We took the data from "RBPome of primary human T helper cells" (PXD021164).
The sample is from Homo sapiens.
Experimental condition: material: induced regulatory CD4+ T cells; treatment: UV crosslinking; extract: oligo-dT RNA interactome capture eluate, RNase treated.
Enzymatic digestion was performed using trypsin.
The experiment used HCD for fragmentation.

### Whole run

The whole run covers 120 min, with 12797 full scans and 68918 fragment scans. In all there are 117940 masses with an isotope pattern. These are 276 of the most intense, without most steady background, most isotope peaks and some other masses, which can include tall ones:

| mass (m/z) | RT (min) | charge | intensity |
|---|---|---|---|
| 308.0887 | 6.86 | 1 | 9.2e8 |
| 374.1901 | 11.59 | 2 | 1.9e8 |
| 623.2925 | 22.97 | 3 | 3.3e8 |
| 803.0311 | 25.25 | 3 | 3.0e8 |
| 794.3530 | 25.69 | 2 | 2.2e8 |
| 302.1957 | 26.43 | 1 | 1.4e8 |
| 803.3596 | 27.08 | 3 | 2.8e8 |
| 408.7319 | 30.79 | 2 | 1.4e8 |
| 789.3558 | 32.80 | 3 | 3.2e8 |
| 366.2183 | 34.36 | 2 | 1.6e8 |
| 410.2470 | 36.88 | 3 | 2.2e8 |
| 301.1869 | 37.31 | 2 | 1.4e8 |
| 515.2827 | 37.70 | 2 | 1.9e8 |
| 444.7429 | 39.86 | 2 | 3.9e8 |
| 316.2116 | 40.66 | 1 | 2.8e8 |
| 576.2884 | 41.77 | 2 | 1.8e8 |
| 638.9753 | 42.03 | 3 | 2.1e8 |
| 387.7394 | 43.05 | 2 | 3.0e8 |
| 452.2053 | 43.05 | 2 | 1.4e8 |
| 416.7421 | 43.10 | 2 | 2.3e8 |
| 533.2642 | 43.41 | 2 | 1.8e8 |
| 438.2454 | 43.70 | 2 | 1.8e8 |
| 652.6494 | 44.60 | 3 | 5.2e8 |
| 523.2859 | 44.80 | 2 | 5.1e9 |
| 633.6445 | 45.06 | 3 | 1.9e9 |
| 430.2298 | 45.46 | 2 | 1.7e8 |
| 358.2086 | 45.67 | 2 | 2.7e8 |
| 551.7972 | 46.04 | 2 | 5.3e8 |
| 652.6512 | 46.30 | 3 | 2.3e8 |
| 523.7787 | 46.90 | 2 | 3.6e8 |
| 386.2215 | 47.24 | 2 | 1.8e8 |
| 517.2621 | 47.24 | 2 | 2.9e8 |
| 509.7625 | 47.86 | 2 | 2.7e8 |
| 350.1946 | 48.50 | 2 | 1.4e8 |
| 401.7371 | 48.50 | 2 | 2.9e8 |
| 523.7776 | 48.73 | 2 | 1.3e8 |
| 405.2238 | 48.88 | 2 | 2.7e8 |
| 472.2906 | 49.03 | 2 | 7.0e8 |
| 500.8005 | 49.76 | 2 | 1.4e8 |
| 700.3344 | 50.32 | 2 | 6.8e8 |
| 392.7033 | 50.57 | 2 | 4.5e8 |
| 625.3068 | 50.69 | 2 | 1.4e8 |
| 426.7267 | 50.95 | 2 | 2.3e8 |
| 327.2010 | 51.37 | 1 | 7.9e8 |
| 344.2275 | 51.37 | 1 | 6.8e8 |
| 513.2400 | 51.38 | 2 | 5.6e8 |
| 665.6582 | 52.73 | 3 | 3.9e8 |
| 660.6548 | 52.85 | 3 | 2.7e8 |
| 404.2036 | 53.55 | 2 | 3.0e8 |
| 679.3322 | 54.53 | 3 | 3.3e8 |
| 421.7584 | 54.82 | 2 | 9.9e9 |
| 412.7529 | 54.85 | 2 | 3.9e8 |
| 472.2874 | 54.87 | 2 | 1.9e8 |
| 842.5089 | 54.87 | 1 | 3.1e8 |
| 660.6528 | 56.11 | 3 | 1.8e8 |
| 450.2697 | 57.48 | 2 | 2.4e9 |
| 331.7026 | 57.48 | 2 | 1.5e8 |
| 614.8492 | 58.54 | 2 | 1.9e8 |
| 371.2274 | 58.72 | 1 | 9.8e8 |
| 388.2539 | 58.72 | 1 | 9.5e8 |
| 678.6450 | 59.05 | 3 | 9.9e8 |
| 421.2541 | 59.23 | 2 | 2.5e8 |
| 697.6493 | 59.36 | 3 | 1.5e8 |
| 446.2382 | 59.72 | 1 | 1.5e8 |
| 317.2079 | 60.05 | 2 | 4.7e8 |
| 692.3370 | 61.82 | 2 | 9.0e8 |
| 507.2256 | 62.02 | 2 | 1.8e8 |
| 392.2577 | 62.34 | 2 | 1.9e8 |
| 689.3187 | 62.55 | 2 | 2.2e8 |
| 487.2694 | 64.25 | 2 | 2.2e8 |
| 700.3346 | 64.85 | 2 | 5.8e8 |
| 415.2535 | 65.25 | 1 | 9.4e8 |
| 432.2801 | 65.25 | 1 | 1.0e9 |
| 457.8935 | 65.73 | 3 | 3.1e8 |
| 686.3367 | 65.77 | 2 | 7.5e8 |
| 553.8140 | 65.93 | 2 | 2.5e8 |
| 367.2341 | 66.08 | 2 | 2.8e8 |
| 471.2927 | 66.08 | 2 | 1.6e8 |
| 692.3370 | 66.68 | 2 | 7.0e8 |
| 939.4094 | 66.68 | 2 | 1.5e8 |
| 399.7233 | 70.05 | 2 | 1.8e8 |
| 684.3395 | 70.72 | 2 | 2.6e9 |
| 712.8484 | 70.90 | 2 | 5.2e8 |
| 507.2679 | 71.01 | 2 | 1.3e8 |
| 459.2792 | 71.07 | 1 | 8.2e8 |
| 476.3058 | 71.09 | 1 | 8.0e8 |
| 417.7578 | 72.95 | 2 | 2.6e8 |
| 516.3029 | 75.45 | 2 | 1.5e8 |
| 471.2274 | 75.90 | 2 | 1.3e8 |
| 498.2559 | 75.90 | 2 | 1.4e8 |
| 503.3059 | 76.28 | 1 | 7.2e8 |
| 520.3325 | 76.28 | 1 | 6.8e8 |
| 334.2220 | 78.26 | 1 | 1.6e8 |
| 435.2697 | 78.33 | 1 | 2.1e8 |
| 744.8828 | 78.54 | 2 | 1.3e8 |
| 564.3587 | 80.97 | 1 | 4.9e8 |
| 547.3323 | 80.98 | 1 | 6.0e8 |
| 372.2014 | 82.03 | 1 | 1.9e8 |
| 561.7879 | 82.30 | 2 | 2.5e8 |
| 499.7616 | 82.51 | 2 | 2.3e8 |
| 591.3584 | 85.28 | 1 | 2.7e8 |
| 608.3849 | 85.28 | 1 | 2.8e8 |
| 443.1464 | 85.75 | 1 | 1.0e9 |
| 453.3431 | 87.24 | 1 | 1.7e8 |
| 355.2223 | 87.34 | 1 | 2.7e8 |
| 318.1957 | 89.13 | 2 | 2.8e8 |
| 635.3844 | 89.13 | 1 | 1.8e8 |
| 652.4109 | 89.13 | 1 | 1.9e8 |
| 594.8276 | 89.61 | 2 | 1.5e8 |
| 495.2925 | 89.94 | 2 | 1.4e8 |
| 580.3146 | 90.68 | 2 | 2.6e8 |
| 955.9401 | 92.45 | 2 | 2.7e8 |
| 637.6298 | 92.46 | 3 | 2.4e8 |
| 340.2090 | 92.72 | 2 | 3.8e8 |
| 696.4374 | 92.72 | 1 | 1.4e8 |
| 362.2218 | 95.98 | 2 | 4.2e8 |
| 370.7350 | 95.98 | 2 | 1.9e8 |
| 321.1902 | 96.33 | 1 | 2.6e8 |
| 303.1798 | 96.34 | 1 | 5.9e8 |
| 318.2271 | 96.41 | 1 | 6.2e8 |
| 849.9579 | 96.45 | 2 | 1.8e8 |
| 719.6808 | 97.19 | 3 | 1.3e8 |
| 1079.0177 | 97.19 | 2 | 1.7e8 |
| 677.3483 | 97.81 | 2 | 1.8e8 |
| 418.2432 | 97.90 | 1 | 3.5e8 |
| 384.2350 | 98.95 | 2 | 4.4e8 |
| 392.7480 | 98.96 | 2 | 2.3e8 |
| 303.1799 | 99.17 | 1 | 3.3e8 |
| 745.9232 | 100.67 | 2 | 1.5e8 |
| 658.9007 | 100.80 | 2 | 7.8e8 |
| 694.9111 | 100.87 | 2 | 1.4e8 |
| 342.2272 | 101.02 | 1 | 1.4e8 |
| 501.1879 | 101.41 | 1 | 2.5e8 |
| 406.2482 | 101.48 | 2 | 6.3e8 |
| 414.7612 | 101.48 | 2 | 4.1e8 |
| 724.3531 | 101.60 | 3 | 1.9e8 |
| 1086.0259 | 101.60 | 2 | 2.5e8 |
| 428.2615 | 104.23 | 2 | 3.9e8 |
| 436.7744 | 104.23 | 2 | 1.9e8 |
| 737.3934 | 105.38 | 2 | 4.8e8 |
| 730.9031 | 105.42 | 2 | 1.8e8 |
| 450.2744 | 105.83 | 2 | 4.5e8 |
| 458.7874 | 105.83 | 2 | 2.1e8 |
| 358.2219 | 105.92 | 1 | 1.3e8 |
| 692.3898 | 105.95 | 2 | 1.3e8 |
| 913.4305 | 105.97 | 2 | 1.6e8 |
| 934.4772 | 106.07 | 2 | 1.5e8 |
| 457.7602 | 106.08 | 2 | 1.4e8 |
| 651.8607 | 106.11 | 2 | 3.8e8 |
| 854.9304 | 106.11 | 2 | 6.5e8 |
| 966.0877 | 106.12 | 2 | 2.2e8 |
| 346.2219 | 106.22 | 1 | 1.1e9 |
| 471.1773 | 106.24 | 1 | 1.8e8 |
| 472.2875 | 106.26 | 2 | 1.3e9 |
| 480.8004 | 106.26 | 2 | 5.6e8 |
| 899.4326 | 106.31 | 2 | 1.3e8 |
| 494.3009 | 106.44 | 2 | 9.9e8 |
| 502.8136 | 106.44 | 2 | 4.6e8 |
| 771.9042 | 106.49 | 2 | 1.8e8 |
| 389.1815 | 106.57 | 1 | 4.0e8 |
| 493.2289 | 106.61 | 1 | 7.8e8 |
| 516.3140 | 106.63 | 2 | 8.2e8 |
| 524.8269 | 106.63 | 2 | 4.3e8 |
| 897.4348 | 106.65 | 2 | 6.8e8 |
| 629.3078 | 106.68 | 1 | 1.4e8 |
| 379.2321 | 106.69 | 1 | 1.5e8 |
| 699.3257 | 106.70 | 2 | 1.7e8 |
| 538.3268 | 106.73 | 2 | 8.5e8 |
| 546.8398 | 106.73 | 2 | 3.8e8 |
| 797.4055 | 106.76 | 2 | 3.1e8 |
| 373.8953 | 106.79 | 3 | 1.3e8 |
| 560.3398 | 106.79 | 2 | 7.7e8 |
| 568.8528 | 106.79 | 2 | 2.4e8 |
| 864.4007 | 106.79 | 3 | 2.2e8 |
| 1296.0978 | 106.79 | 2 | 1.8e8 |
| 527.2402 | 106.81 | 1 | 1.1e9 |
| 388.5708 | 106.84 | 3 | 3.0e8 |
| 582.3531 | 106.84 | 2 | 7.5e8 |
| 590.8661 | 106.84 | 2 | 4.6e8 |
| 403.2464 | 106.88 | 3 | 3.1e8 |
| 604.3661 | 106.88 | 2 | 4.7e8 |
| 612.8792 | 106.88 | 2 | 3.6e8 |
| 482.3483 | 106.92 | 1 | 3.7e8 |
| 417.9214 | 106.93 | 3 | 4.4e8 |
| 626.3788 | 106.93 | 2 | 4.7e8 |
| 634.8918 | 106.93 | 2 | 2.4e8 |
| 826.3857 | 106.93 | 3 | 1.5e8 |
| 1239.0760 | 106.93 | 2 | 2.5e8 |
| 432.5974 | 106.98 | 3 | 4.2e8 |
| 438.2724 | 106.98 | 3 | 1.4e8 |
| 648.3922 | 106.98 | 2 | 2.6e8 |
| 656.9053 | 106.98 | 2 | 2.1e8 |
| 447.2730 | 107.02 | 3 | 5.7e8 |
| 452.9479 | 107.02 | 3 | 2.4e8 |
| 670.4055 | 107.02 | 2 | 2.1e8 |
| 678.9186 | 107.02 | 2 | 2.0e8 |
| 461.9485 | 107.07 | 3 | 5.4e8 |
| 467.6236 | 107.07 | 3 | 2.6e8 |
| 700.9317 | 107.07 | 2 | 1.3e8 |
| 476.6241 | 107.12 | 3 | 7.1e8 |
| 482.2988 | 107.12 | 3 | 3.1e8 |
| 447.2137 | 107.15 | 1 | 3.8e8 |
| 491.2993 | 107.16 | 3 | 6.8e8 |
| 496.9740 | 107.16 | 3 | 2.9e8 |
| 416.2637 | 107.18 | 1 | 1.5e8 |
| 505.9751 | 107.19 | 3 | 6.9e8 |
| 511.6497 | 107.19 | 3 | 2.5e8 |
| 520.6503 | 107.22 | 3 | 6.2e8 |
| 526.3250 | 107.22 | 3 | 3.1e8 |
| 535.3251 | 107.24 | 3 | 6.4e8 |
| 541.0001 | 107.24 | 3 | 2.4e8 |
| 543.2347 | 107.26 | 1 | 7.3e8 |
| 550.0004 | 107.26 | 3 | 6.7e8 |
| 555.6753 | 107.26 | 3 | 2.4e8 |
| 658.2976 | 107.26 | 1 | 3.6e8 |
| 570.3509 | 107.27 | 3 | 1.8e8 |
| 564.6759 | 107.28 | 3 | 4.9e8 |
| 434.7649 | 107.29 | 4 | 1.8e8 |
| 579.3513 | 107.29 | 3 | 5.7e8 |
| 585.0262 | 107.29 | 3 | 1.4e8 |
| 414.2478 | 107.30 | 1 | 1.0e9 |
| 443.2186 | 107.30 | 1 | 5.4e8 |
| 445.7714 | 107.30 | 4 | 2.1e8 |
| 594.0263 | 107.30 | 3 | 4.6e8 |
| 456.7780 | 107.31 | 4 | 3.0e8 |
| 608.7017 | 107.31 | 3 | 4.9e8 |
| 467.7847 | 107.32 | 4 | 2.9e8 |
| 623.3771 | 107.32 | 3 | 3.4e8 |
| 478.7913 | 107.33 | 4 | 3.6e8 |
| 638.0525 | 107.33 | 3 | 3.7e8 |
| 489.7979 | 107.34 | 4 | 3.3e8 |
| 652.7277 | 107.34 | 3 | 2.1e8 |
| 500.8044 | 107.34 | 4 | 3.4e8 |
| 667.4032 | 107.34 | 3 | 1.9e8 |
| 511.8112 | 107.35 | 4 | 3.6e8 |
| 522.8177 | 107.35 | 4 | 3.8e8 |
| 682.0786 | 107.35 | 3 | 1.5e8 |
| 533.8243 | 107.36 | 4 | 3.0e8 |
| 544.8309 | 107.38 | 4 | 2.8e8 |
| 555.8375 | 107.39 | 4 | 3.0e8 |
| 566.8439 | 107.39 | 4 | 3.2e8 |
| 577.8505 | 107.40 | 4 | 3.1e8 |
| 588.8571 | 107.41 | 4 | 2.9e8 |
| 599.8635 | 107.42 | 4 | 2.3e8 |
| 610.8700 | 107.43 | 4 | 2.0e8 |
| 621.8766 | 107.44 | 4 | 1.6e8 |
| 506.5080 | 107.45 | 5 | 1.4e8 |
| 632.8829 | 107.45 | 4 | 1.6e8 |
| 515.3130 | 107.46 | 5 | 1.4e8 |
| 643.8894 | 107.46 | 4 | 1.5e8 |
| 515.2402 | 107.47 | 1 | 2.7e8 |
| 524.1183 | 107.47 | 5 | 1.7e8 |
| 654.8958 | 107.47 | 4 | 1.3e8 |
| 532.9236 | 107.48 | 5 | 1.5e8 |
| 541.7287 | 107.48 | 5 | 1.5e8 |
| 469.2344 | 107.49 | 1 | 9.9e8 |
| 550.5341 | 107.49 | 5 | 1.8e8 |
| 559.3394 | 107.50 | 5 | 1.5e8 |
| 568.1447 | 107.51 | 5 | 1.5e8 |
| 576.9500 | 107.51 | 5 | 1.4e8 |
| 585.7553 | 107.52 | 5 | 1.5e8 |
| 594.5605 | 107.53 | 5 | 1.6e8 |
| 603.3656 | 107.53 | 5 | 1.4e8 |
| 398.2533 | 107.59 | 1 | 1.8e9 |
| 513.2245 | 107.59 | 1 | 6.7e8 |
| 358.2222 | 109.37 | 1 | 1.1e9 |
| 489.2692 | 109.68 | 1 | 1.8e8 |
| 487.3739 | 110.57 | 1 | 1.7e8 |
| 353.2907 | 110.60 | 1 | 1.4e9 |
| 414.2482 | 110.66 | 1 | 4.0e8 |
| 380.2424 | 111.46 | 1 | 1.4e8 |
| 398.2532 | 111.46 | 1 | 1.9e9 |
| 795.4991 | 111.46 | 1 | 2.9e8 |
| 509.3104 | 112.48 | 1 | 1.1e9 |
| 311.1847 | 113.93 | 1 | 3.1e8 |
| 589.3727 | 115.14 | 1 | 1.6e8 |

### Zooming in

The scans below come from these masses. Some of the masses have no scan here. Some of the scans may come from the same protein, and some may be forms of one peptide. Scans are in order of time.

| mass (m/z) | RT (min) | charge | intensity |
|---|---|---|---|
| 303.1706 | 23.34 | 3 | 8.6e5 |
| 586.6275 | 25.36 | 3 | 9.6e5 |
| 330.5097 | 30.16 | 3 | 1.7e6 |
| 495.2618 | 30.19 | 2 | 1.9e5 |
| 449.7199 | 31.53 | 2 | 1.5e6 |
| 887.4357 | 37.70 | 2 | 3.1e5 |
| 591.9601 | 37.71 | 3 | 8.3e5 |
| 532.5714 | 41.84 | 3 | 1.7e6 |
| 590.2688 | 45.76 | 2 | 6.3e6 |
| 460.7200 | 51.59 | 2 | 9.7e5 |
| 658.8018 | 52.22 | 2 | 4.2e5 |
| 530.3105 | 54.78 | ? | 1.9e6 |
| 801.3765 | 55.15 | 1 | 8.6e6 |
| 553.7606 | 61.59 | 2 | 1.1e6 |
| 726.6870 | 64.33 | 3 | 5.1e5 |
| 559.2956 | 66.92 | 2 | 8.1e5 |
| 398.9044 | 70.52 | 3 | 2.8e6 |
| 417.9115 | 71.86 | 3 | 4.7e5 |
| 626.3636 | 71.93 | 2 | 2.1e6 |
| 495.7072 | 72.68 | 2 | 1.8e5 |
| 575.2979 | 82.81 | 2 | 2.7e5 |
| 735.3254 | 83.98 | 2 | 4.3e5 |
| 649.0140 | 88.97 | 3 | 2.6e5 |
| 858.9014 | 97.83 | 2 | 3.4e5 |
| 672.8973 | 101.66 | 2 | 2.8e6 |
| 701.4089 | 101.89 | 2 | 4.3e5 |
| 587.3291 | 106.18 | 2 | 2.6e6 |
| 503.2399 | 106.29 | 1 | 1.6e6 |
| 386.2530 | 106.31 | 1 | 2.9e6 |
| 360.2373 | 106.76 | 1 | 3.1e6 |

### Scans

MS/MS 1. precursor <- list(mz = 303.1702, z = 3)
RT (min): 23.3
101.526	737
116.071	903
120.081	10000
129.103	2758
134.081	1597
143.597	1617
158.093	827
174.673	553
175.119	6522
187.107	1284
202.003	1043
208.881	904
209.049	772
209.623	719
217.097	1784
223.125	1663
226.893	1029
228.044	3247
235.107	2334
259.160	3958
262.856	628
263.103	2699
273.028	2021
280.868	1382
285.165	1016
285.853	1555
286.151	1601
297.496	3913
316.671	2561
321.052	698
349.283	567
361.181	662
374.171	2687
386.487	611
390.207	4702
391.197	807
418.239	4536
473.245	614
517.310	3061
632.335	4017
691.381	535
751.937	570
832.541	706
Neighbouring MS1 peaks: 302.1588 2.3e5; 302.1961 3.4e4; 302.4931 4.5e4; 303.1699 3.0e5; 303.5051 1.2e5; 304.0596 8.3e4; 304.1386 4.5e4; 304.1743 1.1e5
Best hit: KFDVDKR
Probability: 99%
Protein: Trinucleotide repeat-containing gene 6B protein (TNRC6B, Q9UPQ9)
Labelled peaks: 120.081 (imm. F), 175.119 (y(1)), 390.207 (y(6)++), 418.239 (y(3)), 632.335 (y(5)), 259.160 (y(4)++), 297.496 (precursor-NH3+++), 517.310 (y(4)), 263.103 (internal FD), 374.171 (b(3)-NH3), 316.671 (y(5)++), 235.107 (internal FD-CO), 143.597 (y(2)-NH3++), 158.093 (y(1)-NH3), 391.197 (b(3)), 209.623 (y(3)++), 473.245 (b(4)-NH3)

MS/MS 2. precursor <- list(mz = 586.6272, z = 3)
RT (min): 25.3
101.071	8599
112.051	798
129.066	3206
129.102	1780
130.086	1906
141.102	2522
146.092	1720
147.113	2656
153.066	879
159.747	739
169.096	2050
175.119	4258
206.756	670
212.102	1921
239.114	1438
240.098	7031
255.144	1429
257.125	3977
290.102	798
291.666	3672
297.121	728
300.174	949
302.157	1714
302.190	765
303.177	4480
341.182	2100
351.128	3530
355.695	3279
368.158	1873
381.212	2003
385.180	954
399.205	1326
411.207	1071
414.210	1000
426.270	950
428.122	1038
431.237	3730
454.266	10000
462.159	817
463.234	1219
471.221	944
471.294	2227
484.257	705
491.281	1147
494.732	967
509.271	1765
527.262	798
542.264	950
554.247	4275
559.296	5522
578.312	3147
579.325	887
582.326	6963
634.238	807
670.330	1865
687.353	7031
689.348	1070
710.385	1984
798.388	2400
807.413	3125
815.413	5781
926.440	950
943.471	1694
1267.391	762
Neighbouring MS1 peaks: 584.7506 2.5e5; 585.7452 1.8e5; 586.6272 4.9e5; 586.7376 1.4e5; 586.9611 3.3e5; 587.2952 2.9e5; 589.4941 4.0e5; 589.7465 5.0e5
Best hit: [+57.0215]-MVSALQQQQQQQQR
Probability: 55%
Protein: Trinucleotide repeat-containing gene 6B protein (TNRC6B, Q9UPQ9), if the peptide is right
Labelled peaks: 101.071 (imm. Q), 687.353 (b(6)), 815.413 (b(7)), 559.296 (b(5)), 303.177 (y(2)), 175.119 (y(1)), 431.237 (y(3)), 798.388 (b(7)-NH3), 670.330 (b(6)-NH3), 943.471 (b(8)), 414.210 (y(3)-NH3), 542.264 (y(4)-NH3), 926.440 (b(8)-NH3)

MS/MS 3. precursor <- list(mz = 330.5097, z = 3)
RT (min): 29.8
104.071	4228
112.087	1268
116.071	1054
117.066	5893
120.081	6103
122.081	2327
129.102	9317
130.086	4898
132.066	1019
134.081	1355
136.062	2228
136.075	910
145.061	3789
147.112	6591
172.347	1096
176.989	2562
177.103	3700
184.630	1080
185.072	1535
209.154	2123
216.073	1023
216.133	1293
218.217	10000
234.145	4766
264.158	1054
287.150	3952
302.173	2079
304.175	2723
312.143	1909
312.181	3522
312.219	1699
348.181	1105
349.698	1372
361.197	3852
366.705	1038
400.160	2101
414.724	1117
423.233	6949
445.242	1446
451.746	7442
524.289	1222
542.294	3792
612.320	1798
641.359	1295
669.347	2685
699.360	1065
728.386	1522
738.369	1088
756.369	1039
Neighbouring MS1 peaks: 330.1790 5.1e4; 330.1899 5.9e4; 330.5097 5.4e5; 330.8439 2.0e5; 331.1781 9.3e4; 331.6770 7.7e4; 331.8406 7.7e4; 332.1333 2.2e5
Best hit: SGFRPPNSK
Probability: 99%
Protein: Trinucleotide repeat-containing gene 6B protein (TNRC6B, Q9UPQ9)
Labelled peaks: 129.102 (y(1)-H2O), 451.746 (y(8)++), 423.233 (y(7)++), 147.112 (y(1)), 120.081 (imm. F), 117.066 (a(2)), 130.086 (y(1)-NH3), 234.145 (y(2)), 361.197 (internal GFR), 542.294 (y(5)), 145.061 (b(2)), 304.175 (internal FR), 728.386 (a(7)), 445.242 (y(4)), 349.698 (y(6)++), 216.133 (y(2)-H2O), 112.087 (imm. R-NH3), 524.289 (y(5)-H2O), 414.724 (y(7)-NH3++), 348.181 (y(3)), 738.369 (b(7)-H2O), 756.369 (b(7))

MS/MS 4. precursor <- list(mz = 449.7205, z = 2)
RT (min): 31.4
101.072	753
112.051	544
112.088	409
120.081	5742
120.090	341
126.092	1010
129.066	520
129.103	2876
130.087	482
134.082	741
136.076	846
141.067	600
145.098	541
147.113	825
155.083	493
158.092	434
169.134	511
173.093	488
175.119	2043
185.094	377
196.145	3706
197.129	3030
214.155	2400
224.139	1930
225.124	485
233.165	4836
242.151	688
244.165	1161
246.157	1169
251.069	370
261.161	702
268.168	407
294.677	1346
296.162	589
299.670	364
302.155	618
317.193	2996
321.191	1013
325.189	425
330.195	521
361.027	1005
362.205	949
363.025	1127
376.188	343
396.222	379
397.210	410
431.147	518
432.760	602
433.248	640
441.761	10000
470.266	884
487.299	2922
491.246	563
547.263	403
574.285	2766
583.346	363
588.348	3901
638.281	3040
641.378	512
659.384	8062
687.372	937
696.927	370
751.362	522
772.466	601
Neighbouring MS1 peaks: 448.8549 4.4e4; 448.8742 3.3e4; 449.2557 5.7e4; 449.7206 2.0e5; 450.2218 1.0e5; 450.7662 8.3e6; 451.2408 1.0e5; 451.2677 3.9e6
Best hit: FIM[+15.9949]ESGAK
Probability: 99%
Protein: Small ribosomal subunit protein uS3 (RPS3, P23396)
Labelled peaks: 120.081 (imm. F), 233.165 (a(2)), 638.281 (y(6)), 129.103 (y(1)-H2O), 574.285 (y(6)-CH4SO), 362.205 (y(4)), 687.372 (y(7)-CH4SO), 147.113 (y(1)), 261.161 (b(2)), 491.246 (y(5)), 751.362 (y(7)), 173.093 (y(4)-NH3++), 130.087 (y(1)-NH3), 376.188 (y(7)++)

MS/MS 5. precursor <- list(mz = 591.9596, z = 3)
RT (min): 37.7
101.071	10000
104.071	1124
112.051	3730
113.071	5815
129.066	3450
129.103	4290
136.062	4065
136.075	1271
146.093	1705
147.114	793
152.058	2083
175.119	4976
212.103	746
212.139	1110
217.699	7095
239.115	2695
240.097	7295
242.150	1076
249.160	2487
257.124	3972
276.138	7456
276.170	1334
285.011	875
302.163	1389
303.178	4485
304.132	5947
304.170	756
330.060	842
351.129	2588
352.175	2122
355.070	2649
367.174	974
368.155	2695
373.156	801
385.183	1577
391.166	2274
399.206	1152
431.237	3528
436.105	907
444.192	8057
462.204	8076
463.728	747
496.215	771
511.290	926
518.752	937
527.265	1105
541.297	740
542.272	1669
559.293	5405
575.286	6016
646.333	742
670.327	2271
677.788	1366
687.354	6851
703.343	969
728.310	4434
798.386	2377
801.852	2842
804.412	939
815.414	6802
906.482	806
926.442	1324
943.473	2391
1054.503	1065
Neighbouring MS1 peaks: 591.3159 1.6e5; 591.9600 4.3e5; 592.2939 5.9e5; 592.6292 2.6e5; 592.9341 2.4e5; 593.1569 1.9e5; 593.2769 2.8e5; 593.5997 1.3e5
Best hit: [+57.0215]-M[+15.9949]VSALQQQQQQQQR
Probability: 70%
Protein: Trinucleotide repeat-containing gene 6B protein (TNRC6B, Q9UPQ9), if the peptide is right
Labelled peaks: 101.071 (imm. Q), 462.204 (b(4)), 444.192 (b(4)-H2O), 276.138 (a(2)), 687.354 (y(5)), 815.414 (y(6)), 575.286 (b(5)), 304.132 (b(2)), 559.293 (y(4)), 175.119 (y(1)), 303.178 (y(2)), 257.124 (internal QQ), 431.237 (y(3)), 943.473 (y(7)), 798.386 (y(6)-NH3), 391.166 (b(3)), 670.327 (y(5)-NH3), 542.272 (y(4)-NH3), 385.183 (internal QQQ), 926.442 (y(7)-NH3), 242.150 (internal LQ), 1054.503 (y(8)-NH3), 703.343 (b(6)), 511.290 (b(5)-CH4SO), 373.156 (b(3)-H2O), 463.728 (y(7)-NH3++)

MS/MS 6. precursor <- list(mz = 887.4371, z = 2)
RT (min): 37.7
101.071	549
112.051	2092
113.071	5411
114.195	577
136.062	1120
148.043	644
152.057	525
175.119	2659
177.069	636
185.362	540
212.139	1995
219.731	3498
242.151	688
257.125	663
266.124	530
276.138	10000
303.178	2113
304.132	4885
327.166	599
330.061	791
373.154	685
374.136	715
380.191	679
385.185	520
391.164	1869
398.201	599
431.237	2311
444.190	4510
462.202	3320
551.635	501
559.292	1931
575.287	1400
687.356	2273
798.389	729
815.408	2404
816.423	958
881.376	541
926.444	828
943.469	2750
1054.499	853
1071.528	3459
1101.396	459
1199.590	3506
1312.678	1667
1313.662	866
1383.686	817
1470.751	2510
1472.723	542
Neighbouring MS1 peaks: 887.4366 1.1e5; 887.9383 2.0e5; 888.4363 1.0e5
Best hit: [+57.0215]-M[+15.9949]VSALQQQQQQQQR
Probability: 70%
Protein: Trinucleotide repeat-containing gene 6B protein (TNRC6B, Q9UPQ9), if the peptide is right
Labelled peaks: 276.138 (a(2)), 304.132 (b(2)), 444.190 (b(4)-H2O), 1199.590 (y(9)), 1071.528 (y(8)), 462.202 (b(4)), 943.469 (y(7)), 175.119 (y(1)), 1470.751 (y(12)), 815.408 (y(6)), 431.237 (y(3)), 687.356 (y(5)), 303.178 (y(2)), 559.292 (y(4)), 391.164 (b(3)), 1312.678 (y(10)), 575.287 (b(5)), 1054.499 (y(8)-NH3), 926.444 (y(7)-NH3), 798.389 (y(6)-NH3), 242.151 (internal LQ), 373.154 (b(3)-H2O), 257.125 (internal QQ), 177.069 (a(1)), 327.166 (b(3)-CH4SO), 398.201 (b(4)-CH4SO), 101.071 (imm. Q), 385.185 (internal QQQ)

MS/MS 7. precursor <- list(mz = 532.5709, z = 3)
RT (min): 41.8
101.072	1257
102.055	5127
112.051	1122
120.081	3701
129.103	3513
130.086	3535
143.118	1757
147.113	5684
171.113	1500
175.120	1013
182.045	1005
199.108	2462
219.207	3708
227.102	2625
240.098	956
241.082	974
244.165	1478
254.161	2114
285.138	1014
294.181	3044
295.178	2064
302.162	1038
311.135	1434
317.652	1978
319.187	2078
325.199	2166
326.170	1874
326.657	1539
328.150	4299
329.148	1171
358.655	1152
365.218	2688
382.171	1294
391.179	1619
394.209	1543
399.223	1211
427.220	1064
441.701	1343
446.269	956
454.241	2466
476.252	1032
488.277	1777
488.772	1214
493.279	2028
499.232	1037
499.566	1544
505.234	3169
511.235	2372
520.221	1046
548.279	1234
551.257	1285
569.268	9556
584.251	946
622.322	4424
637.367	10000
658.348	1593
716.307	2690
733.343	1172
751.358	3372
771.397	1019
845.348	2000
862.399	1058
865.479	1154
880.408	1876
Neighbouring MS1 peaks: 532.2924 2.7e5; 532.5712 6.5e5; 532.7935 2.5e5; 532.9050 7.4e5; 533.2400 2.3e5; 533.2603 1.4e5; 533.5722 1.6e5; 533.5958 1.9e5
Best hit: RPAEDM[+15.9949]EEEQAFK
Probability: 99%
Protein: Heterogeneous nuclear ribonucleoprotein K (HNRNPK, P61978)
Labelled peaks: 569.268 (b(5)), 147.113 (y(1)), 102.055 (imm. E), 622.322 (y(5)), 120.081 (imm. F), 130.086 (y(1)-NH3), 129.103 (y(1)-H2O), 751.358 (y(6)), 294.181 (y(2)), 716.307 (b(6)), 365.218 (y(3)), 454.241 (b(4)), 325.199 (b(3)), 254.161 (b(2)), 493.279 (y(4)), 845.348 (b(7)), 880.408 (y(7)), 311.135 (internal EQA-H2O), 551.257 (b(5)-H2O), 101.072 (imm. Q), 329.148 (internal EQA), 358.655 (b(6)++), 862.399 (y(7)-H2O), 476.252 (y(4)-NH3), 285.138 (b(5)++)

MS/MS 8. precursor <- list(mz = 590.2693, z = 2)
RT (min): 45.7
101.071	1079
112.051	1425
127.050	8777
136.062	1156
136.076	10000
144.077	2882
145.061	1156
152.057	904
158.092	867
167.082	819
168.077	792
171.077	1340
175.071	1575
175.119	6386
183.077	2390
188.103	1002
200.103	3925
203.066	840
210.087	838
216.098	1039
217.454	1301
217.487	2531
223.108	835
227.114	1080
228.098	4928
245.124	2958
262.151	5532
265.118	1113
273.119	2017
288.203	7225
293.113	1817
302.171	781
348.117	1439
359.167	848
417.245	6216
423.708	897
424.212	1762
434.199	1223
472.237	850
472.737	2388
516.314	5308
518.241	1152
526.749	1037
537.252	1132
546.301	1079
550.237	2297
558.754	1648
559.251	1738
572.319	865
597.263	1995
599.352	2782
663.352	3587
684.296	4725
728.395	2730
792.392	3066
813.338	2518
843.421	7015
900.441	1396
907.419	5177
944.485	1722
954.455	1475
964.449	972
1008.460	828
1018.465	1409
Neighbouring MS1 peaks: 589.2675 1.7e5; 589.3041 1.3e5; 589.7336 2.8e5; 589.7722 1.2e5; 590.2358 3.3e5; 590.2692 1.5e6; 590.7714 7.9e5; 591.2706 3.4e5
Best hit: [+57.0215]-NTDEM[+15.9949]VELR
Probability: 85%
Protein: Heterogeneous nuclear ribonucleoprotein K (HNRNPK, P61978)
Labelled peaks: 288.203 (y(2)), 843.421 (y(7)-CH4SO), 175.119 (y(1)), 417.245 (y(3)), 516.314 (y(4)), 907.419 (y(7)), 663.352 (y(5)), 792.392 (y(6)), 245.124 (a(2)), 144.077 (a(1)), 599.352 (y(5)-CH4SO), 728.395 (y(6)-CH4SO), 273.119 (b(2)), 158.092 (y(1)-NH3), 1008.460 (y(8))

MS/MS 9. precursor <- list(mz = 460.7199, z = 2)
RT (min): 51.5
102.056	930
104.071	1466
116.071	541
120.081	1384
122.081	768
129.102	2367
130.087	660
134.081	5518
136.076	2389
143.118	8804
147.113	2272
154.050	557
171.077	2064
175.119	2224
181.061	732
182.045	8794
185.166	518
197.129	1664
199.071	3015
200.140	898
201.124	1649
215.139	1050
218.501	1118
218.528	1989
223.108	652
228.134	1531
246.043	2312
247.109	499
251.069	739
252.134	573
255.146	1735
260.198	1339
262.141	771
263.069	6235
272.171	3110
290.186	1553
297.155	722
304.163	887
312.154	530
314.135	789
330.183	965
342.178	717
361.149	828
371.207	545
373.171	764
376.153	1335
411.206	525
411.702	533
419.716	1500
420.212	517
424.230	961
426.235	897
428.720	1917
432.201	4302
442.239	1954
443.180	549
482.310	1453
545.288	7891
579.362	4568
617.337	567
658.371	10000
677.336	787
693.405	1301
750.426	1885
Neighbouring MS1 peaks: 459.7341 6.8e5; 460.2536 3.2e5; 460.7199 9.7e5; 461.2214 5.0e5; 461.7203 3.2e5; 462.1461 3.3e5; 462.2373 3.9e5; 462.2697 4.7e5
Best hit: DM[+15.9949]LLC[+57.0215]PR
Probability: 99%
Protein: Zinc finger CCCH domain-containing protein 7B (ZC3H7B, Q9UGR2)
Labelled peaks: 658.371 (y(5)), 545.288 (y(4)), 263.069 (b(2)), 432.201 (y(3)), 272.171 (y(2)), 199.071 (b(2)-CH4SO), 175.119 (y(1)), 428.720 (precursor-CH4SO++), 255.146 (y(2)-NH3), 376.153 (b(3)), 312.154 (b(3)-CH4SO)

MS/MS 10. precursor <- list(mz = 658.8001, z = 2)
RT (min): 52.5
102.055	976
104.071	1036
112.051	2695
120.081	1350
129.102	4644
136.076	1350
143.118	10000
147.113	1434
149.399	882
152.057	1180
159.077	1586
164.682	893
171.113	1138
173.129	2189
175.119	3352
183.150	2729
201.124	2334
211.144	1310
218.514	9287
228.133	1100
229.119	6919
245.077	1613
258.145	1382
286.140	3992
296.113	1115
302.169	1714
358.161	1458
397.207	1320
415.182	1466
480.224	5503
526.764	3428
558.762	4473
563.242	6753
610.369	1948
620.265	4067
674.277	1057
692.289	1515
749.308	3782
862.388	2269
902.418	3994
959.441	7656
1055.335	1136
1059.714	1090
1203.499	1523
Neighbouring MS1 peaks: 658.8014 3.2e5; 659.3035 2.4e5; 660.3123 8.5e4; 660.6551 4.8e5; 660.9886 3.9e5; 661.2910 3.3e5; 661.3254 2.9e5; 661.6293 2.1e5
Best hit: IDEPLEGSE[+57.0215]DR
Probability: 40%
Could also be: IDEPLEGSED[+57.0215]R - 25%; IDEPLE[+57.0215]GSEDR - 10%
Protein: Heterogeneous nuclear ribonucleoprotein K (HNRNPK, P61978), if the peptide is right
Labelled peaks (best match): 959.441 (y(8)), 229.119 (b(2)), 563.242 (y(4)), 480.224 (y(8)++), 620.265 (y(5)), 749.308 (y(6)), 175.119 (y(1)), 201.124 (a(2)), 862.388 (y(7)), 1203.499 (y(10)), 358.161 (b(3)), 397.207 (internal PLEG), 102.055 (imm. E)

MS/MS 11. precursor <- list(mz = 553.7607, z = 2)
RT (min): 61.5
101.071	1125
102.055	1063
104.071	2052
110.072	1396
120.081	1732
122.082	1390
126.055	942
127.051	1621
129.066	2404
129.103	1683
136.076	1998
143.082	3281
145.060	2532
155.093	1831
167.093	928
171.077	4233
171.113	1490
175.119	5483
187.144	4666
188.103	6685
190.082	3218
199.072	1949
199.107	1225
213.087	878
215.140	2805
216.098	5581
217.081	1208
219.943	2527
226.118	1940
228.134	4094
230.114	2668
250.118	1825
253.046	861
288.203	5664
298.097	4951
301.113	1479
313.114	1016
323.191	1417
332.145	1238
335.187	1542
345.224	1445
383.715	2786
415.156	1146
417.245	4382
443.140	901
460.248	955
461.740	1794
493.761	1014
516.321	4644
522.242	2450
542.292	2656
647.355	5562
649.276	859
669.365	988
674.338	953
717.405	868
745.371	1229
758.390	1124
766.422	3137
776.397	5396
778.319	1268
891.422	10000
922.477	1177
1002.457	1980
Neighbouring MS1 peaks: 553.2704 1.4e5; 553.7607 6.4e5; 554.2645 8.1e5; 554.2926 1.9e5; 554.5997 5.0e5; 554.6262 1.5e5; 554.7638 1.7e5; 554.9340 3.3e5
Compared with scan 8, this peptide measures about 73.02 Da lighter. Shared peaks include scan 8's y(1), y(2) and y(3).
Best hit: NTDEMVELR
Probability: 99%
Protein: Heterogeneous nuclear ribonucleoprotein K (HNRNPK, P61978)
Labelled peaks: 891.422 (y(7)), 188.103 (a(2)), 288.203 (y(2)), 216.098 (b(2)), 647.355 (y(5)), 175.119 (y(1)), 776.397 (y(6)), 417.245 (y(3)), 199.072 (b(2)-NH3), 758.390 (y(6)-H2O), 102.055 (imm. E), 313.114 (b(3)-H2O), 443.140 (b(4)-NH3)

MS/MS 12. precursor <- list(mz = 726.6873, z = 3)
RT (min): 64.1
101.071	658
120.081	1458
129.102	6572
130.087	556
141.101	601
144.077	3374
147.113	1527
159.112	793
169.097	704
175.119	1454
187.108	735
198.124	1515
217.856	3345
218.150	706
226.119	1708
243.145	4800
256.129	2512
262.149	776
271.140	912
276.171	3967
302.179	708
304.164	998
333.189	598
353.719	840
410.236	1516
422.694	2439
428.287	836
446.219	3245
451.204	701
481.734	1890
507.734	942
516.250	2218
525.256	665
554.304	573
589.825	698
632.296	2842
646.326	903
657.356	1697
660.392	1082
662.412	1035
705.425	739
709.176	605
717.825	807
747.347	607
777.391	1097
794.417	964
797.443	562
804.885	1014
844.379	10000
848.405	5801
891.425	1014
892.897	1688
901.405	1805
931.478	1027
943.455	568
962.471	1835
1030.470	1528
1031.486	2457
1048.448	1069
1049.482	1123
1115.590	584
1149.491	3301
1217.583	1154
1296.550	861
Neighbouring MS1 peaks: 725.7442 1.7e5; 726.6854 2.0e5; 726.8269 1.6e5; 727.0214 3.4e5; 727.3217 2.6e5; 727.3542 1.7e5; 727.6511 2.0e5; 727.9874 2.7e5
Best hit: [+57.0215]-ALRTDYNASVSVPDSSGPER
Probability: 35%
Could also be: ALRTD[+57.0215]YNASVSVPDSSGPER - 20%
Protein: Heterogeneous nuclear ribonucleoprotein K (HNRNPK, P61978), if the peptide is right
Labelled peaks (best match): 844.379 (y(8)), 446.219 (b(7)++), 632.296 (y(6)), 1031.486 (b(9)-H2O), 422.694 (y(8)++), 516.250 (b(9)-H2O++), 481.734 (b(8)++), 962.471 (b(8)), 1030.470 (y(10)), 175.119 (y(1)), 1217.583 (b(11)-H2O), 1049.482 (b(9)), 777.391 (b(6)), 891.425 (b(7)), 304.164 (y(2)), 525.256 (b(9)++), 101.071 (a(1)), 943.455 (y(9))

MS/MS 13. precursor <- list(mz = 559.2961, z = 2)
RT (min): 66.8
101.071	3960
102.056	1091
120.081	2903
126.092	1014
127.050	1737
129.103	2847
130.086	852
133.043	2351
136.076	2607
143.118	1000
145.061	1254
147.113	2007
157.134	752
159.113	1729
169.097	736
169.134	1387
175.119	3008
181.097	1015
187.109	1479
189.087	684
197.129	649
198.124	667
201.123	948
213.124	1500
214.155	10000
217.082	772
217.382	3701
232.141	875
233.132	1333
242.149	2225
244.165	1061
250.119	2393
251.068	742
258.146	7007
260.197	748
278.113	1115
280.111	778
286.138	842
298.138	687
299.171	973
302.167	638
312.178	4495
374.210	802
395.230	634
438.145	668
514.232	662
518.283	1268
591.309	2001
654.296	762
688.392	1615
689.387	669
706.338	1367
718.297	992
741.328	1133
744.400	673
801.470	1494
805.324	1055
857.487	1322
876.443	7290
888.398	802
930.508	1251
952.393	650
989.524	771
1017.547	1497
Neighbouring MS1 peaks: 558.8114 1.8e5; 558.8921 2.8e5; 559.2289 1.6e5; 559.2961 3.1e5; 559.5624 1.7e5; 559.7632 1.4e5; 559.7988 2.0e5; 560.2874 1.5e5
Best hit: no confident match

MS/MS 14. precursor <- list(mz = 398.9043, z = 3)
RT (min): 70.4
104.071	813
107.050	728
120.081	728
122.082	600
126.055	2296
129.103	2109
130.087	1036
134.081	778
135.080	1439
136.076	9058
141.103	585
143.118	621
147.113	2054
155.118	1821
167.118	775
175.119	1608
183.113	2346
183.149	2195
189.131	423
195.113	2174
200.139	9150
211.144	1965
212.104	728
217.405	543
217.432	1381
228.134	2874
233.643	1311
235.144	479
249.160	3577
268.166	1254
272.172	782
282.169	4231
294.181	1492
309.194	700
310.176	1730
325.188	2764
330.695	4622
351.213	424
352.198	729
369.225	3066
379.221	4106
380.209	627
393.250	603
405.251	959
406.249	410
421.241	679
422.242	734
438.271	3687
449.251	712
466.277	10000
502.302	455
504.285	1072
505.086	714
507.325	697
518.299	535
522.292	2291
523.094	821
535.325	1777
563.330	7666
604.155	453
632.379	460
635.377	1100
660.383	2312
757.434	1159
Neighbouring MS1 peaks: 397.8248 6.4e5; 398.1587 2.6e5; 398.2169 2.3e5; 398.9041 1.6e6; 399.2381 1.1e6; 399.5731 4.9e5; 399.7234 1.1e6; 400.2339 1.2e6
Best hit: NLPLPPPPPPR
Probability: 99%
Protein: Heterogeneous nuclear ribonucleoprotein K (HNRNPK, P61978)
Labelled peaks: 466.277 (y(4)), 200.139 (a(2)), 563.330 (y(5)), 330.695 (y(6)++), 282.169 (y(5)++), 379.221 (y(7)++), 438.271 (b(4)), 369.225 (y(3)), 228.134 (b(2)), 325.188 (b(3)), 660.383 (y(6)), 183.149 (internal LP-CO), 195.113 (internal PP), 211.144 (internal LP), 535.325 (b(5)), 175.119 (y(1)), 233.643 (y(4)++), 757.434 (y(7)), 405.251 (internal PLPP), 272.172 (y(2)), 167.118 (internal PP-CO), 352.198 (y(3)-NH3), 449.251 (y(4)-NH3), 507.325 (a(5)), 421.241 (b(4)-NH3), 518.299 (b(5)-NH3), 632.379 (b(6)), 502.302 (internal PLPPP), 351.213 (y(3)-H2O)

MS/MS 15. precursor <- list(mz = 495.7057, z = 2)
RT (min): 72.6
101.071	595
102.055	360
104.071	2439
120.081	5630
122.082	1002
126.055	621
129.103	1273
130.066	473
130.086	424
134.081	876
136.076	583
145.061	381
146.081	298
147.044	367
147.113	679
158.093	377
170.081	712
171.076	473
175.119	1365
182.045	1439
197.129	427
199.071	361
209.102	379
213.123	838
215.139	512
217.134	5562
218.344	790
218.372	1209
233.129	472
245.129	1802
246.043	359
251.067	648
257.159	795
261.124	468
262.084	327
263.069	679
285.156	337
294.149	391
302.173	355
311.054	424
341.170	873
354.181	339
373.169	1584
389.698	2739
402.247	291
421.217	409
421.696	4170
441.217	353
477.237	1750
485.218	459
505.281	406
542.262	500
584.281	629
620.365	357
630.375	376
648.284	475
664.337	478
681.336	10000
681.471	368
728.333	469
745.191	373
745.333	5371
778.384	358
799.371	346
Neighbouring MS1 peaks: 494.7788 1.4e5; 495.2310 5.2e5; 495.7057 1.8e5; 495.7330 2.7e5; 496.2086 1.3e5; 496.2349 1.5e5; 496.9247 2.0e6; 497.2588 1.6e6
Best hit: DM[+15.9949]WTFM[+15.9949]K
Probability: 90%
Protein: Zinc finger CCCH domain-containing protein 7B (ZC3H7B, Q9UGR2)
Labelled peaks: 120.081 (imm. F), 129.103 (y(1)-H2O), 263.069 (b(2)), 147.113 (y(1)), 542.262 (y(4)), 728.333 (y(5)), 130.086 (y(1)-NH3), 294.149 (y(2)), 199.071 (b(2)-CH4SO), 441.217 (y(3))

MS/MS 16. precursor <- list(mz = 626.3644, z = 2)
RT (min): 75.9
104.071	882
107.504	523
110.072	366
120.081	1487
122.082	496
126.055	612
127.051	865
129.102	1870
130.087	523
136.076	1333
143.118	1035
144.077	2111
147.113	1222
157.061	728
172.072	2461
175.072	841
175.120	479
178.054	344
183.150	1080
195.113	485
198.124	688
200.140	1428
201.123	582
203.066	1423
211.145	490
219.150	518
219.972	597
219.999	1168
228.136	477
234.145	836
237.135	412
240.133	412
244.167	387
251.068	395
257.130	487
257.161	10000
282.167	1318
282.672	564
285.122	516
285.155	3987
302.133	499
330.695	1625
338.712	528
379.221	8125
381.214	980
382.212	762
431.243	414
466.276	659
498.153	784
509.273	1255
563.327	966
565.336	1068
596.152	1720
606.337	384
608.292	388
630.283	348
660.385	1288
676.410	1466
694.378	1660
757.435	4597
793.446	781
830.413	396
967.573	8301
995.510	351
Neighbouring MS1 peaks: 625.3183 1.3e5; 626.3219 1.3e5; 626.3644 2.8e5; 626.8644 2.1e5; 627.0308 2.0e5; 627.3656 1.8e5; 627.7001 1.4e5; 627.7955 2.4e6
Compared with scan 14, this peptide measures about 57.02 Da heavier. Shared peaks include that scan's y(1), y(4), y(5), y(5)++, y(6), y(6)++, y(7) and y(7)++. Shifted by that mass: that scan's b(2) to 285.155, b(3) to 382.212.
Best hit: [+57.0215]-NLPLPPPPPPR
Probability: 85%
Protein: Heterogeneous nuclear ribonucleoprotein K (HNRNPK, P61978)
Labelled peaks: 257.161 (a(2)), 967.573 (y(9)), 379.221 (y(7)++), 757.435 (y(7)), 285.155 (b(2)), 172.072 (b(1)), 144.077 (a(1)), 330.695 (y(6)++), 282.167 (y(5)++), 660.385 (y(6)), 183.150 (internal LP-CO), 563.327 (y(5)), 382.212 (b(3)), 466.276 (y(4)), 211.145 (internal LP), 195.113 (internal PP), 175.120 (y(1))

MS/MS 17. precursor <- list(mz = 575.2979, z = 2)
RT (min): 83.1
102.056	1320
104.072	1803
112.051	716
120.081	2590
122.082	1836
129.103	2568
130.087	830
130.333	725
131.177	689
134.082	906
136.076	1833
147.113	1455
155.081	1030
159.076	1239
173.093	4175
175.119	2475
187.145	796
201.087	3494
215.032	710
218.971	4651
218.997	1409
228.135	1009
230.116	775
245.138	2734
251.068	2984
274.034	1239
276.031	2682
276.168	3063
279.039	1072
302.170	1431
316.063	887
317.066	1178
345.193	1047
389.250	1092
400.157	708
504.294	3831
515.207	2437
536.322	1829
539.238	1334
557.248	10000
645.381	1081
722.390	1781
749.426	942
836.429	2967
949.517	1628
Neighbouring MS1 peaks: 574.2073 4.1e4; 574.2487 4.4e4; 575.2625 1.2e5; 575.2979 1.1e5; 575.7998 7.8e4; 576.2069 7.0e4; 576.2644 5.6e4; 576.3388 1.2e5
Best hit: AELNE[+57.0215]FLTR
Probability: 75%
Protein: Small ribosomal subunit protein uS3 (RPS3, P23396), if the peptide is right
Labelled peaks: 173.093 (a(2)), 201.087 (b(2)), 276.168 (y(2)), 836.429 (y(6)), 120.081 (imm. F), 175.119 (y(1)), 536.322 (y(4)), 722.390 (y(5)), 949.517 (y(7)), 102.056 (imm. E), 389.250 (y(3))

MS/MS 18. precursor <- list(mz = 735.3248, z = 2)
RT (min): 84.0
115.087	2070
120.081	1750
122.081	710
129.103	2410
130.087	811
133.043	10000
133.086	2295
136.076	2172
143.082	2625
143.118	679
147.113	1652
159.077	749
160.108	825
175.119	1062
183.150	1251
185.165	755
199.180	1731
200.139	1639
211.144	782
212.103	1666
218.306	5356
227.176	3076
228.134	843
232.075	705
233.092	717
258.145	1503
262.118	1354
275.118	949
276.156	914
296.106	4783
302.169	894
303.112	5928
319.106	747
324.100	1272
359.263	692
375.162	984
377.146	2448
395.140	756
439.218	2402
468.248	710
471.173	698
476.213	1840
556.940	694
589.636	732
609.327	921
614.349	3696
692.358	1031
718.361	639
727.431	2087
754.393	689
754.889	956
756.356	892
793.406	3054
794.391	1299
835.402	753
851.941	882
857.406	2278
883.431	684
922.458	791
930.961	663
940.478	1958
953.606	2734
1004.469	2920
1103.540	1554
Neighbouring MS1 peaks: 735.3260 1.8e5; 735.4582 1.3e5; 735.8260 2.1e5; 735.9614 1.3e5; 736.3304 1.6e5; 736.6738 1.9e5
Best hit: AAC[+57.0215]YFTM[+15.9949]GLYEK
Probability: 99%
Protein: Zinc finger CCCH domain-containing protein 7B (ZC3H7B, Q9UGR2)
Labelled peaks: 133.043 (imm. C(cam)), 303.112 (b(3)), 793.406 (y(7)-CH4SO), 1004.469 (y(8)), 143.082 (b(2)), 129.103 (y(1)-H2O), 439.218 (y(3)), 857.406 (y(7)), 136.076 (imm. Y), 115.087 (a(2)), 940.478 (y(8)-CH4SO), 120.081 (imm. F), 147.113 (y(1)), 1103.540 (y(9)-CH4SO), 258.145 (y(2)-H2O), 692.358 (y(6)-CH4SO), 275.118 (a(3)), 609.327 (y(5)), 276.156 (y(2)), 756.356 (y(6)), 130.087 (y(1)-NH3), 395.140 (internal AC[+57.0215]Y), 471.173 (internal C[+57.0215]YF)

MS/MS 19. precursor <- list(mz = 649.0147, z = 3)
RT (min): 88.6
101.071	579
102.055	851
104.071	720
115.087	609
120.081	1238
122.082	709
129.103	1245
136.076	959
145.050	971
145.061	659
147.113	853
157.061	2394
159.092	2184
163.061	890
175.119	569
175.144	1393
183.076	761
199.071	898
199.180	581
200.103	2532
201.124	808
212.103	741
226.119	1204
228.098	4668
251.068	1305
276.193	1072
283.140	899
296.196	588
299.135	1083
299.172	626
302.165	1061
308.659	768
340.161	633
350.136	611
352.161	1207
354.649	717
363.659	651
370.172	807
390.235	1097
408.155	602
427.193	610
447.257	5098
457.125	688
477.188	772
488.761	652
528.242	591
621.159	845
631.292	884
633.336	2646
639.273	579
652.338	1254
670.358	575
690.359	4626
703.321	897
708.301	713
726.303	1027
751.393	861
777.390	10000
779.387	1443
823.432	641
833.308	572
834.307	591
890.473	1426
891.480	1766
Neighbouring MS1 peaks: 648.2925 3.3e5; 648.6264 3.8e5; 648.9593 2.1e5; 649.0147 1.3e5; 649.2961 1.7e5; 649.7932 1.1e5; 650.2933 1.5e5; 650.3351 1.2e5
Best hit: AQVPPQFISPQVSASM[+15.9949]LK via the M+1 peak
Probability: 75%
Protein: Trinucleotide repeat-containing gene 6B protein (TNRC6B, Q9UPQ9), if the peptide is right
Labelled peaks: 200.103 (b(2)), 652.338 (y(6)), 129.103 (y(1)-H2O), 120.081 (imm. F), 147.113 (y(1)), 183.076 (b(2)-NH3), 488.761 (y(9)++), 823.432 (y(15)++), 299.172 (b(3)), 101.071 (imm. Q)

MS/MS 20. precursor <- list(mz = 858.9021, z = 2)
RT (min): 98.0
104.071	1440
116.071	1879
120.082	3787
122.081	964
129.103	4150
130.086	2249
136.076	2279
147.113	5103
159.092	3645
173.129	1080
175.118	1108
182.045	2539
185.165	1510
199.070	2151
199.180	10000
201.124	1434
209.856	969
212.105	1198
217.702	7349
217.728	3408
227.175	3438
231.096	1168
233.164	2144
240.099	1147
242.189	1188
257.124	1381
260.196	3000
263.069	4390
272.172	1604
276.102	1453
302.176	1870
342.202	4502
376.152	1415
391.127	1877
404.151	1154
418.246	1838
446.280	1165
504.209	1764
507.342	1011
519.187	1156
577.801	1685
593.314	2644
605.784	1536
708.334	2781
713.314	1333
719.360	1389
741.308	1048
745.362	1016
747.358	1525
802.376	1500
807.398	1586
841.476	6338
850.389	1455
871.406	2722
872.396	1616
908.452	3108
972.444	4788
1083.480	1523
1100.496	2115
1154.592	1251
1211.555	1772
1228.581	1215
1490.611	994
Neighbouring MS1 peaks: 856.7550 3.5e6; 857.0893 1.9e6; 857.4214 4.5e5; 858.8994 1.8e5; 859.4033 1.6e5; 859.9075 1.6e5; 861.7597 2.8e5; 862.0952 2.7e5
Best hit: ILDM[+15.9949]QQTYDM[+15.9949]WLK
Probability: 99%
Protein: Zinc finger CCCH domain-containing protein 7B (ZC3H7B, Q9UGR2)
Labelled peaks: 199.180 (a(2)), 147.113 (y(1)), 972.444 (y(7)), 342.202 (b(3)), 263.069 (internal DM[+15.9949]), 129.103 (y(1)-H2O), 159.092 (imm. W), 227.175 (b(2)), 908.452 (y(7)-CH4SO), 260.196 (y(2)), 708.334 (y(5)), 871.406 (y(6)), 593.314 (y(4)), 136.076 (imm. Y), 130.086 (y(1)-NH3), 1100.496 (y(8)), 391.127 (internal DM[+15.9949]Q), 1211.555 (y(9)-NH3), 504.209 (internal LDM[+15.9949]Q), 807.398 (y(6)-CH4SO), 605.784 (y(9)-H2O++), 1083.480 (y(8)-NH3), 850.389 (precursor-NH3++), 276.102 (internal M[+15.9949]Q), 376.152 (internal LDM[+15.9949]), 257.124 (internal QQ), 1228.581 (y(9)), 242.189 (y(2)-H2O), 446.280 (y(3)), 519.187 (internal DM[+15.9949]QQ), 745.362 (b(6)), 1490.611 (y(11))

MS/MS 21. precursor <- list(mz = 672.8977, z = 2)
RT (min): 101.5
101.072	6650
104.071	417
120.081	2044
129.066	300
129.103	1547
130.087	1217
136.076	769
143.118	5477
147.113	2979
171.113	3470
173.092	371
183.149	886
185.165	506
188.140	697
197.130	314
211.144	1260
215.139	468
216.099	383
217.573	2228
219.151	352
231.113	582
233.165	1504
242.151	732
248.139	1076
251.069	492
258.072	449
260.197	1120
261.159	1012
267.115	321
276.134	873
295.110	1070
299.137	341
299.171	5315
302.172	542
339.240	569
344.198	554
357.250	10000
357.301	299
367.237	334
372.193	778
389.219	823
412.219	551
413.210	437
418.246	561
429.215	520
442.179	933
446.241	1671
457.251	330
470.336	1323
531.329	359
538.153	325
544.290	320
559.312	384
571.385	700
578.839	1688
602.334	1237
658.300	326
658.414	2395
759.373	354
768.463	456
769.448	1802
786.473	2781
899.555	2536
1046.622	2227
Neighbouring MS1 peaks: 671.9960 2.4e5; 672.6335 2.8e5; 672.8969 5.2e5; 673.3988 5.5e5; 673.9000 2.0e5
Best hit: GLQFIQSTLPLK
Probability: 99%
Protein: Zinc finger CCCH domain-containing protein 7B (ZC3H7B, Q9UGR2)
Labelled peaks: 357.250 (y(3)), 101.072 (imm. Q), 143.118 (a(2)), 299.171 (b(3)), 171.113 (b(2)), 147.113 (y(1)), 786.473 (y(7)), 899.555 (y(8)), 658.414 (y(6)), 1046.622 (y(9)), 120.081 (imm. F), 769.448 (y(7)-NH3), 578.839 (y(10)-H2O++), 446.241 (b(4)), 129.103 (y(1)-H2O), 233.165 (internal FI-CO), 470.336 (y(4)), 211.144 (internal LP), 130.087 (y(1)-NH3), 260.197 (y(2)), 248.139 (internal QF-CO), 261.159 (internal FI), 183.149 (internal LP-CO), 276.134 (internal QF), 389.219 (internal LQF), 242.151 (internal LQ), 571.385 (y(5)), 339.240 (y(3)-H2O), 418.246 (a(4)), 302.172 (internal STL), 429.215 (b(4)-NH3), 215.139 (internal TL), 768.463 (y(7)-H2O), 216.099 (internal QS), 197.130 (internal TL-H2O)

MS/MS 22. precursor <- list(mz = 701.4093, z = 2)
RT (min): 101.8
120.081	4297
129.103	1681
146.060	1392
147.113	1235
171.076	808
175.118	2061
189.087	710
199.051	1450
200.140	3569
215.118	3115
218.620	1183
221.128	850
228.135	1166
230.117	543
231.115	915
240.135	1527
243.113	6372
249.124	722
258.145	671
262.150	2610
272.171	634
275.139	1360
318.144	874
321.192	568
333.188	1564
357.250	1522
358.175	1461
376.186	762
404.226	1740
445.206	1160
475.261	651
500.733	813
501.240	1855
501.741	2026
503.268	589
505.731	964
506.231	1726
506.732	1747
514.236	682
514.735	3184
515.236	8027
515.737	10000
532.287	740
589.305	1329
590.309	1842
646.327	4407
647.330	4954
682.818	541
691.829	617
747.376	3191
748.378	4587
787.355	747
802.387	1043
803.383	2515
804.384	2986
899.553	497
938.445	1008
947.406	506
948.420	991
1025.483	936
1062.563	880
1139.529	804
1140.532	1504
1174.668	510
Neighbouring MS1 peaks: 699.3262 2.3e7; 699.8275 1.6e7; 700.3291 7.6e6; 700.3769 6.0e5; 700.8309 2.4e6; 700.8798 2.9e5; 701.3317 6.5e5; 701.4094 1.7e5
Best hit: unidentified

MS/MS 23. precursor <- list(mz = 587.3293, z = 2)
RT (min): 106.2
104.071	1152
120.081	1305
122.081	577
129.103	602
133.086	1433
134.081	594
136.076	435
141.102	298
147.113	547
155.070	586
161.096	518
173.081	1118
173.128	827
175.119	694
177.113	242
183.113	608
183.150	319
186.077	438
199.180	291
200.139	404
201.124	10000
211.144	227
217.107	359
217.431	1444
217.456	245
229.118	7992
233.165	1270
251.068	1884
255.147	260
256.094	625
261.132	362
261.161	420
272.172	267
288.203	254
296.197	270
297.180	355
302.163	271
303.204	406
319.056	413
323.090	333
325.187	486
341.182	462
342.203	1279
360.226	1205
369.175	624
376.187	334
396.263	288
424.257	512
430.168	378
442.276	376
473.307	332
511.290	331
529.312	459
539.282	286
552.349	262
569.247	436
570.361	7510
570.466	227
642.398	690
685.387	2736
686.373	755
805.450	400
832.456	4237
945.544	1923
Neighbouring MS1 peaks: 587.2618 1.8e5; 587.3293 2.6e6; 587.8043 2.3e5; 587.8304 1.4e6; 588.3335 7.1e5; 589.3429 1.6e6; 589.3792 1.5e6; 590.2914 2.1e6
Best hit: DLLFDPLGGVK
Probability: 99%
Protein: Zinc finger CCCH domain-containing protein 7B (ZC3H7B, Q9UGR2)
Labelled peaks: 201.124 (a(2)), 229.118 (b(2)), 570.361 (y(6)), 832.456 (y(8)), 685.387 (y(7)), 945.544 (y(9)), 120.081 (imm. F), 342.203 (b(3)), 233.165 (internal LF-CO), 360.226 (y(4)), 129.103 (y(1)-H2O), 147.113 (y(1)), 424.257 (internal PLGGV), 325.187 (internal PLGG), 261.161 (internal LF), 303.204 (y(3)), 376.187 (internal LFD), 473.307 (y(5)), 183.150 (internal PL-CO), 211.144 (internal PL)

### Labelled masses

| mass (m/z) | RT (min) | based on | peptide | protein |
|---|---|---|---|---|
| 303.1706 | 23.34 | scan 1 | KFDVDKR | TNRC6B |
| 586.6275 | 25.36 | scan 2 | [+57.0215]-MVSALQQQQQQQQR (uncertain) | TNRC6B, if the peptide is right |
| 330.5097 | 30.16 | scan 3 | SGFRPPNSK | TNRC6B |
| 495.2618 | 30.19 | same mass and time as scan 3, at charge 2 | SGFRPPNSK | TNRC6B |
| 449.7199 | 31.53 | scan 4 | FIM[+15.9949]ESGAK | RPS3 |
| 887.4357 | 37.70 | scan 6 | [+57.0215]-M[+15.9949]VSALQQQQQQQQR (uncertain) | TNRC6B, if the peptide is right |
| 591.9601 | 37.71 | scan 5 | [+57.0215]-M[+15.9949]VSALQQQQQQQQR (uncertain) | TNRC6B, if the peptide is right |
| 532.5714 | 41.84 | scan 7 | RPAEDM[+15.9949]EEEQAFK | HNRNPK |
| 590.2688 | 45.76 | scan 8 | [+57.0215]-NTDEM[+15.9949]VELR | HNRNPK |
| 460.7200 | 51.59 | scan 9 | DM[+15.9949]LLC[+57.0215]PR | ZC3H7B |
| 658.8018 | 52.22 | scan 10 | IDEPLEGSE[+57.0215]DR (only a guess) | HNRNPK, if the peptide is right |
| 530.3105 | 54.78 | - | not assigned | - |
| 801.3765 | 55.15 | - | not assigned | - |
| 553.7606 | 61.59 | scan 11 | NTDEMVELR | HNRNPK |
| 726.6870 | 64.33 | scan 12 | [+57.0215]-ALRTDYNASVSVPDSSGPER (only a guess) | HNRNPK, if the peptide is right |
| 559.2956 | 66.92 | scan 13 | not assigned | - |
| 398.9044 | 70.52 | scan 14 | NLPLPPPPPPR | HNRNPK |
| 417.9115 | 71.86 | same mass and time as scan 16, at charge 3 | [+57.0215]-NLPLPPPPPPR | HNRNPK |
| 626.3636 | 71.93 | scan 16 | [+57.0215]-NLPLPPPPPPR | HNRNPK |
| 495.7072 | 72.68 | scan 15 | DM[+15.9949]WTFM[+15.9949]K | ZC3H7B |
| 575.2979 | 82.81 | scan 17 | AELNE[+57.0215]FLTR (uncertain) | RPS3, if the peptide is right |
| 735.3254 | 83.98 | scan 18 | AAC[+57.0215]YFTM[+15.9949]GLYEK | ZC3H7B |
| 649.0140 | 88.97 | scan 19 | AQVPPQFISPQVSASM[+15.9949]LK via the M+1 peak (uncertain) | TNRC6B, if the peptide is right |
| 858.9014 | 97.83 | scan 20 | ILDM[+15.9949]QQTYDM[+15.9949]WLK | ZC3H7B |
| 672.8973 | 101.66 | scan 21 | GLQFIQSTLPLK | ZC3H7B |
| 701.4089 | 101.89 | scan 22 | not assigned | - |
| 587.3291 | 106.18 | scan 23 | DLLFDPLGGVK | ZC3H7B |
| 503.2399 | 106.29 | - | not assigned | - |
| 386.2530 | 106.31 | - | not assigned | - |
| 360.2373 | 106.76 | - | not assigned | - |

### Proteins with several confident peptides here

- Scans 1 and 3: 2 peptides of Trinucleotide repeat-containing gene 6B protein (TNRC6B, Q9UPQ9). These scans cover residues 1094-1100 and 1116-1124 of its 1833 residues. Scans 2, 5, 6 and 19 may belong here too.
- Scans 7, 8, 11, 14 and 16: 3 peptides of Heterogeneous nuclear ribonucleoprotein K (HNRNPK, P61978). These scans cover residues 22-34, 38-46 and 306-316 of its 463 residues. Scans 10 and 12 may belong here too.
- Scans 9, 15, 18, 20, 21 and 23: 6 peptides of Zinc finger CCCH domain-containing protein 7B (ZC3H7B, Q9UGR2). These scans cover residues 13-24, 89-100, 523-533, 785-791, 795-807 and 936-942 of its 977 residues.